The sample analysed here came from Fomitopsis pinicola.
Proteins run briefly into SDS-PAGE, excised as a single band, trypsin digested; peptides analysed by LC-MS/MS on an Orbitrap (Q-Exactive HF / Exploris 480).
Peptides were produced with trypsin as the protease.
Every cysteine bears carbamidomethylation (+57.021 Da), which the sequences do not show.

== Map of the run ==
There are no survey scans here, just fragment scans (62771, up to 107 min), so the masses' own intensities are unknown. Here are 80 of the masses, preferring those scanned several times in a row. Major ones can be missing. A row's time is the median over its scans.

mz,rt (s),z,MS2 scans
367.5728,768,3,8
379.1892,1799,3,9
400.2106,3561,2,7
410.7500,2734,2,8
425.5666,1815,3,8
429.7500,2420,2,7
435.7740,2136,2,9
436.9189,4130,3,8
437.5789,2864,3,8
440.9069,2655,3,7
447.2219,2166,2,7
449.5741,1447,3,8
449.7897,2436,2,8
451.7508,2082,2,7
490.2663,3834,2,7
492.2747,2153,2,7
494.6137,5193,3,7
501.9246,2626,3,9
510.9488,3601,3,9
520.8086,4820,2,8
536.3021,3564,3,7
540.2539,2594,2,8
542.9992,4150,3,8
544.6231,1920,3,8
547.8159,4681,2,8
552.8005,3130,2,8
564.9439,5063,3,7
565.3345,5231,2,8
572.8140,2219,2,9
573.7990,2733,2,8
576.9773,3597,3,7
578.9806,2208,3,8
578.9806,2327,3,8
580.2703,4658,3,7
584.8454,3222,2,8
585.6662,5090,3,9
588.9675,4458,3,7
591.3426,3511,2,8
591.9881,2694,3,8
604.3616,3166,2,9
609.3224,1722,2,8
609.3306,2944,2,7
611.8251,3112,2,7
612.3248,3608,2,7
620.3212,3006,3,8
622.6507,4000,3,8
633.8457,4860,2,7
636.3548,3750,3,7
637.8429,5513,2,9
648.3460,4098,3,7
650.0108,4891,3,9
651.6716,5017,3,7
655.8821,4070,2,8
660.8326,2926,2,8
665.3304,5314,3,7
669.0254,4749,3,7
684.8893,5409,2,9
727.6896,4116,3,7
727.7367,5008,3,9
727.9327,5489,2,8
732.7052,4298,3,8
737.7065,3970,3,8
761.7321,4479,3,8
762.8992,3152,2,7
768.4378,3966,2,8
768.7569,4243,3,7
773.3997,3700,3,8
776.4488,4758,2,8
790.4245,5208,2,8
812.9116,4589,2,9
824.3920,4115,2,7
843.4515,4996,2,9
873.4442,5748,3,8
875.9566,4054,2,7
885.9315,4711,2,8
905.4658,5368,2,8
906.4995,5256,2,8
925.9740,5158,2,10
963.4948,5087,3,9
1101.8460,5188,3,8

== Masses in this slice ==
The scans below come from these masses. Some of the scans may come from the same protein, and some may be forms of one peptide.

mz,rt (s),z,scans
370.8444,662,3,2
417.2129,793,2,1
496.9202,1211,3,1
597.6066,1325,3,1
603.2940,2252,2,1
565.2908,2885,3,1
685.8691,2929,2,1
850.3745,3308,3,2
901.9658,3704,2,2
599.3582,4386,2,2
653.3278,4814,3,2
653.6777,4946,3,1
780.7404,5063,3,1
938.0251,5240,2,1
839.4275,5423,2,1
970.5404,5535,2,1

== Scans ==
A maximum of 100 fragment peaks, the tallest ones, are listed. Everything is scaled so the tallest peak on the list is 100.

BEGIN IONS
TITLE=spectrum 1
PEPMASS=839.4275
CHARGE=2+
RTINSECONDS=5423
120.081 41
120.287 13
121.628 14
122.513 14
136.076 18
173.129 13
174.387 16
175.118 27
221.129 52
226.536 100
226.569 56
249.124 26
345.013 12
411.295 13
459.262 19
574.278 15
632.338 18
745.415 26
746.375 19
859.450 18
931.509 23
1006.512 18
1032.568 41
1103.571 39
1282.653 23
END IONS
Peptide call: unassigned

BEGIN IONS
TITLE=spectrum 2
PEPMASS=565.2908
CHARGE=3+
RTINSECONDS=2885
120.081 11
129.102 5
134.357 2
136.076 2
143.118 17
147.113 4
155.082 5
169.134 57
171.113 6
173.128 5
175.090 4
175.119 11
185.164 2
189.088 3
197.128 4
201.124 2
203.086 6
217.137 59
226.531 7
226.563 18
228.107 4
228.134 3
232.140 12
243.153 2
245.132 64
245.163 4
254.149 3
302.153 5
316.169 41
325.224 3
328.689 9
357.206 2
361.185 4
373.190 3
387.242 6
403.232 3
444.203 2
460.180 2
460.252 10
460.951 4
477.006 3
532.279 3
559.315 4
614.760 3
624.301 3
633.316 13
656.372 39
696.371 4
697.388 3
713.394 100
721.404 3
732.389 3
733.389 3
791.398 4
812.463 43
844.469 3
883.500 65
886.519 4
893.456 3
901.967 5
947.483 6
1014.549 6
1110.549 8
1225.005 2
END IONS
Peptide call: ISFVHYNTVTEVER [highly likely]
Peaks accounted for: y1 = 175.119 | y3 = 403.232 | y4 = 532.279 | y5 = 633.316 | y6 = 732.389 | y8 = 947.483 | y9 = 1110.549 | y10(2+) = 624.301 | b2 = 201.124 | a2 = 173.128 | imm. F = 120.081 | imm. Y = 136.076
Another precursor seems to contribute: LMAVGPVVEGR, charge 2, m/z 564.32; its peaks: y2 = 232.140 | b2 = 245.132 | b3 = 316.169 | y3 = 361.185 | y4 = 460.252 | y6 = 656.372 | y7 = 713.394 | y8 = 812.463 | y9 = 883.500 | y10 = 1014.549

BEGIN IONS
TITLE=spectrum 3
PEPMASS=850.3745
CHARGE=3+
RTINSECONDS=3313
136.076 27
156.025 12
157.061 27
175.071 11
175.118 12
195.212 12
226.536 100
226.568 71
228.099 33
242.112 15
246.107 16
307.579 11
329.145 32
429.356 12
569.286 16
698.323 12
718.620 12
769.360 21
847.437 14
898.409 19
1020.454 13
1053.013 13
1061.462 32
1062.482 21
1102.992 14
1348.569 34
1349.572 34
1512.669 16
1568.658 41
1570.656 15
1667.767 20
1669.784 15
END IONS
Peptide call: SSATYGSDIVGYSAEYEAEEHQR [almost certain]
Peaks accounted for: y1 = 175.118 | y4 = 569.286 | y5 = 698.323 | y6 = 769.360 | y7 = 898.409 | y8 = 1061.462 | y11 = 1348.569 | y13 = 1568.658 | y18(2+) = 1020.454 | b2 = 175.071 | b3 = 246.107 | b2-H2O = 157.061 | b3-H2O = 228.099 | b4-H2O = 329.145 | imm. Y = 136.076 | y11 13C = 1349.572

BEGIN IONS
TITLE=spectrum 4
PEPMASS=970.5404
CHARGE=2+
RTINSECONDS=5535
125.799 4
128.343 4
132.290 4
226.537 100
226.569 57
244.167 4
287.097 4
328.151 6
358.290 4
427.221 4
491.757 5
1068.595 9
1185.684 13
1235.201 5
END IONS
Peptide call: TPEVSQIPLIINYDLPK [highly likely]
Peaks accounted for: y2 = 244.167 | y10 = 1185.684 | b3 = 328.151 | b4 = 427.221

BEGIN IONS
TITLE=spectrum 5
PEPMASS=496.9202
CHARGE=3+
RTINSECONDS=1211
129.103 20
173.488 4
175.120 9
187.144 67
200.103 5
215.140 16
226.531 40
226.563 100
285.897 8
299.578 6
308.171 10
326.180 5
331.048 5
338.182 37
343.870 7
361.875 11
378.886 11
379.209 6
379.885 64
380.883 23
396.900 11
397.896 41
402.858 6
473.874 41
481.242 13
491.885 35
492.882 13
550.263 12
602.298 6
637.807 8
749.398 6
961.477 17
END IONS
Peptide call: TLAGANPDAKPDYR [almost certain]
Peaks accounted for: y1 = 175.120 | y2 = 338.182 | y4 = 550.263 | y6 = 749.398 | y8 = 961.477 | y8(2+) = 481.242 | y11(2+) = 602.298 | y12(2+) = 637.807 | b2 = 215.140 | a2 = 187.144 | int(AGA) = 200.103

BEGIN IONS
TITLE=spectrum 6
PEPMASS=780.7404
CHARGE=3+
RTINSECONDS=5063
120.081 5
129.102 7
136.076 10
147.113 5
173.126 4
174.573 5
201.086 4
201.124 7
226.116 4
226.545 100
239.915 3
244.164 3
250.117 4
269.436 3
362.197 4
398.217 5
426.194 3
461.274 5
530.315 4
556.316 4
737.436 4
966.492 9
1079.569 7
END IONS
Peptide call: ISDYLLNTNVQLGADYVVSQK [highly likely]
Peaks accounted for: y1 = 147.113 | y3 = 362.197 | y4 = 461.274 | y9 = 966.492 | y10 = 1079.569 | b2 = 201.124 | y1-H2O = 129.102 | a2 = 173.126 | imm. Y = 136.076

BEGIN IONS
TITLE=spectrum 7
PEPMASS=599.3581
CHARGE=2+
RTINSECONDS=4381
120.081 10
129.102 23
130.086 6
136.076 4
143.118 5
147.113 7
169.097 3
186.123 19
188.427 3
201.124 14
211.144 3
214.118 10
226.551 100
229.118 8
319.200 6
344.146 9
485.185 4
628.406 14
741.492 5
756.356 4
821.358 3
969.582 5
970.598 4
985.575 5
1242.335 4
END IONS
Peptide call: VEDLLPLVTAK [almost certain]
Peaks accounted for: y1 = 147.113 | y3 = 319.200 | y6 = 628.406 | y7 = 741.492 | y9 = 969.582 | b2 = 229.118 | b3 = 344.146 | y1-H2O = 129.102 | y1-NH3 = 130.086 | a2 = 201.124

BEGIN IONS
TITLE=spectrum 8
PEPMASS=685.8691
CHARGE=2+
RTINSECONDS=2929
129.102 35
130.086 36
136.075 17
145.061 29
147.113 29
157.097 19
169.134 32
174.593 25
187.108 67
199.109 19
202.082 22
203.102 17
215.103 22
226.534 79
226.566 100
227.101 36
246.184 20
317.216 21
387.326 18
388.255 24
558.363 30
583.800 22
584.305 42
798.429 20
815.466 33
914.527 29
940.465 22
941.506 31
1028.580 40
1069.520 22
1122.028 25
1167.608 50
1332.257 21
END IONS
Peptide call: DVQNVQEGLAAVK [almost certain]
Peaks accounted for: y1 = 147.113 | y2 = 246.184 | y3 = 317.216 | y4 = 388.255 | y6 = 558.363 | y8 = 815.466 | y9 = 914.527 | y10 = 1028.580 | b2 = 215.103 | y1-H2O = 129.102 | y1-NH3 = 130.086 | y8-NH3 = 798.429 | a2 = 187.108

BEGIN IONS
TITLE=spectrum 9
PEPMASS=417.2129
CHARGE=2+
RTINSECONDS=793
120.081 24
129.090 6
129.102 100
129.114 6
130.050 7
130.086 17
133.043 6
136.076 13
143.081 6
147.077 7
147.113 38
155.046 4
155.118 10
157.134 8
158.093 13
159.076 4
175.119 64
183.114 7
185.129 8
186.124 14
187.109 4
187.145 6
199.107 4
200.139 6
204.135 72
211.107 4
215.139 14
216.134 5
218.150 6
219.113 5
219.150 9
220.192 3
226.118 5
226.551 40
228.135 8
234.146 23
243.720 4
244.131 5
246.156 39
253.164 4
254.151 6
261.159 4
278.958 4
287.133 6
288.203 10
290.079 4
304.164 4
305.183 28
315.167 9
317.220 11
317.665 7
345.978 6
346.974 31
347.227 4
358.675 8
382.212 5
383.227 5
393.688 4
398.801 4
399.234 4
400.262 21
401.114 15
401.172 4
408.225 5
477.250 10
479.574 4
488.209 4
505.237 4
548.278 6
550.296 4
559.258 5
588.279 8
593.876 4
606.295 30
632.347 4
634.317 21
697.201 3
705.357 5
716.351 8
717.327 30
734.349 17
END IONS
Peptide call: VQECLGK [almost certain]
Peaks accounted for: y1 = 147.113 | y2 = 204.135 | y3 = 317.220 | y4 = 477.250 | y5 = 606.295 | y6 = 734.349 | b2 = 228.135 | y1-H2O = 129.102 | y1-NH3 = 130.086 | y2-H2O = 186.124 | y2-NH3 = 187.109 | y5-H2O = 588.279 | y6-H2O = 716.351 | y6-NH3 = 717.327 | y6-H2O(2+) = 358.675 | b2-NH3 = 211.107 | a2 = 200.139 | imm. C(cam) = 133.043

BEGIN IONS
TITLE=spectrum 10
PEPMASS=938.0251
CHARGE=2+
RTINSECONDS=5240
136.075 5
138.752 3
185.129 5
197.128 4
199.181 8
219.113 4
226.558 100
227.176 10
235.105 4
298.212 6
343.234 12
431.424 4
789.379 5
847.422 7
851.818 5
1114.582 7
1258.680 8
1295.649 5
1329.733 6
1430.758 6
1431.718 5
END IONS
Peptide call: LIAFTACSNVLGSVVPVK [highly likely]
Peaks accounted for: y3 = 343.234 | y12 = 1258.680 | y13 = 1329.733 | y14 = 1430.758 | b2 = 227.176 | b3 = 298.212 | a2 = 199.181

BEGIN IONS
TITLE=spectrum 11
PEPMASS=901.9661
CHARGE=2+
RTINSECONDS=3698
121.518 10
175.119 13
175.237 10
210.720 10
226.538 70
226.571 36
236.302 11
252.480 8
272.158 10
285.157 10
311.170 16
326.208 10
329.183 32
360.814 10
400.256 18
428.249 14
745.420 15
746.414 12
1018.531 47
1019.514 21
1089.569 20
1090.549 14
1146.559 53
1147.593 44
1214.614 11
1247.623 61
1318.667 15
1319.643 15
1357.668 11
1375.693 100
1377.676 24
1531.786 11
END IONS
Peptide call: SALGVGATGAGTDLSQELR [almost certain]
Peaks accounted for: y1 = 175.119 | y6 = 745.420 | y9 = 1018.531 | y10 = 1089.569 | y11 = 1146.559 | y12 = 1247.623 | y13 = 1318.667 | y14 = 1375.693 | y16 = 1531.786 | b3 = 272.158 | b4 = 329.183 | b5 = 428.249 | y14-H2O = 1357.668 | b4-H2O = 311.170 | a5 = 400.256 | int(GVGA) = 285.157

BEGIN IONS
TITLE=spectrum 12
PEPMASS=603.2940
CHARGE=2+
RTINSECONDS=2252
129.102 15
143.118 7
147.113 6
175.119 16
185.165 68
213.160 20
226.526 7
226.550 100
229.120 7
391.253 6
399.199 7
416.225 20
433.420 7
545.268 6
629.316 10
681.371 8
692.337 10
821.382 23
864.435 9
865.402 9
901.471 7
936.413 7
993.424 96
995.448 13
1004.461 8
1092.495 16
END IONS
Peptide call: IVGDEFEGPSR [almost certain]
Peaks accounted for: y1 = 175.119 | y4 = 416.225 | y5 = 545.268 | y6 = 692.337 | y7 = 821.382 | y8 = 936.413 | y9 = 993.424 | y10 = 1092.495 | b2 = 213.160 | y4-NH3 = 399.199 | a2 = 185.165

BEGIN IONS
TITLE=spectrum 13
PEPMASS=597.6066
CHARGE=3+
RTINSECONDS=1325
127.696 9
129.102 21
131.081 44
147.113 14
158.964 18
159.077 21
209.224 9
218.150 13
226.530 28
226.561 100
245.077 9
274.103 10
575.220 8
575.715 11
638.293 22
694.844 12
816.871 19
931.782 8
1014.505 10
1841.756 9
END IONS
Peptide call: SADELEAEDREAQEAK [highly likely]
Peaks accounted for: y1 = 147.113 | y2 = 218.150 | y11(2+) = 638.293 | y12(2+) = 694.844 | y14(2+) = 816.871 | b2 = 159.077 | b3 = 274.103 | y1-H2O = 129.102 | a2 = 131.081

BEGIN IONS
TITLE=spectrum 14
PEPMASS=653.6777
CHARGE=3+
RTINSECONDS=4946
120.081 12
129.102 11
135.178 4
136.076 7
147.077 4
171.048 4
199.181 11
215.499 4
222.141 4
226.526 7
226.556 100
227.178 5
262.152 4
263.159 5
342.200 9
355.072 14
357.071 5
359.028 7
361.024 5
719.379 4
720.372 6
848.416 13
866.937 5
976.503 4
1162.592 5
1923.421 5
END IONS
Peptide call: ILDLINDWKEGIASESR [highly likely]
Peaks accounted for: y2 = 262.152 | y7 = 719.379 | y8 = 848.416 | y9 = 976.503 | y10 = 1162.592 | y15(2+) = 866.937 | b2 = 227.178 | b3 = 342.200 | a2 = 199.181

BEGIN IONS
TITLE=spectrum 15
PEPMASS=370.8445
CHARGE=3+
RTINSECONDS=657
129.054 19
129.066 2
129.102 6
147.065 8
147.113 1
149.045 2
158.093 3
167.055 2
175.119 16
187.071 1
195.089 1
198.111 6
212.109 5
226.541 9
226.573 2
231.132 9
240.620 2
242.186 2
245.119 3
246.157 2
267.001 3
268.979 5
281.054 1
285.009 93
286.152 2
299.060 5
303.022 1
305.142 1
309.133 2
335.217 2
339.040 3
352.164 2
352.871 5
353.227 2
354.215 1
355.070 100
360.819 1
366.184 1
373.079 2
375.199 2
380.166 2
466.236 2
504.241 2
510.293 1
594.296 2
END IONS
Peptide call: HGNAHQQYR [highly likely]
Peaks accounted for: y1 = 175.119 | y3 = 466.236 | y4 = 594.296 | y5(2+) = 366.184 | b2 = 195.089 | b3 = 309.133 | b4 = 380.166 | y1-NH3 = 158.093

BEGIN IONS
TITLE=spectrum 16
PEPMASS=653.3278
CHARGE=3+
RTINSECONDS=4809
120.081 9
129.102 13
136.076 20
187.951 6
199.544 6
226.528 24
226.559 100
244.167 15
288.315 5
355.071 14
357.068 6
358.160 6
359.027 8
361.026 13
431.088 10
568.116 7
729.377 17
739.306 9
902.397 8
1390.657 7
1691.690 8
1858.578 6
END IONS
Peptide call: YGHFYAYTLIDELQPK [highly likely]
Peaks accounted for: y2 = 244.167 | y6 = 729.377 | b6 = 739.306 | b7 = 902.397 | y1-H2O = 129.102 | int(IDE) = 358.160 | imm. F = 120.081 | imm. Y = 136.076

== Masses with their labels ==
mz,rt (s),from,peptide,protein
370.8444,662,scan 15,HGNAHQQYR,VHS domain-containing protein (S8FJH0)
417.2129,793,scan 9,VQECLGK,VHS domain-containing protein (S8FJH0)
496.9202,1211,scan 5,TLAGANPDAKPDYR,VHS domain-containing protein (S8E0F9)
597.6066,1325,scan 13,SADELEAEDREAQEAK,VHS domain-containing protein (S8E0F9)
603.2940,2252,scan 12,IVGDEFEGPSR,Aminotransferase class V domain-containing protein (S8FB42)
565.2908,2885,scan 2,ISFVHYNTVTEVER,Aminotransferase class V domain-containing protein (S8FB42)
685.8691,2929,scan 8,DVQNVQEGLAAVK,VHS domain-containing protein (S8FJH0)
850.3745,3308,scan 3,SSATYGSDIVGYSAEYEAEEHQR,VHS domain-containing protein (S8FJH0)
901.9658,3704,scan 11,SALGVGATGAGTDLSQELR,RNA helicase (S8FNK7)
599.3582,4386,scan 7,VEDLLPLVTAK,Aminotransferase class V domain-containing protein (S8FB42)
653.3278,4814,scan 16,YGHFYAYTLIDELQPK,Aminotransferase class V domain-containing protein (S8FB42)
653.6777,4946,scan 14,ILDLINDWKEGIASESR,VHS domain-containing protein (S8E0F9)
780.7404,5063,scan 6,ISDYLLNTNVQLGADYVVSQK,Aminotransferase class V domain-containing protein (S8FB42)
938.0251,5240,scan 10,LIAFTACSNVLGSVVPVK,Aminotransferase class V domain-containing protein (S8FB42)
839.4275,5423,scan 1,unknown,-
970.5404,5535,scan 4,TPEVSQIPLIINYDLPK,RNA helicase (S8FNK7)

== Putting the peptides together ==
- Scans 2, 6, 7, 10, 12 and 16: 6 peptides of Aminotransferase class V domain-containing protein (FOMPIDRAFT_1053861, S8FB42, Fomitopsis schrenkii). These scans cover residues 39-59, 156-166, 169-186, 333-343, 376-391 and 401-414 of its 424 residues.
- Scans 3, 8, 9 and 15: 4 peptides of VHS domain-containing protein (FOMPIDRAFT_1023235, S8FJH0, Fomitopsis schrenkii). These scans cover residues 70-78, 164-186, 295-301 and 351-363 of its 501 residues.
- Scans 4 and 11: 2 peptides of RNA helicase (FOMPIDRAFT_54701, S8FNK7, Fomitopsis schrenkii). These scans cover residues 173-191 and 501-517 of its 576 residues.
- Scans 5, 13 and 14: 3 peptides of VHS domain-containing protein (FOMPIDRAFT_1165733, S8E0F9, Fomitopsis schrenkii). These scans cover residues 118-134, 173-188 and 210-223 of its 553 residues.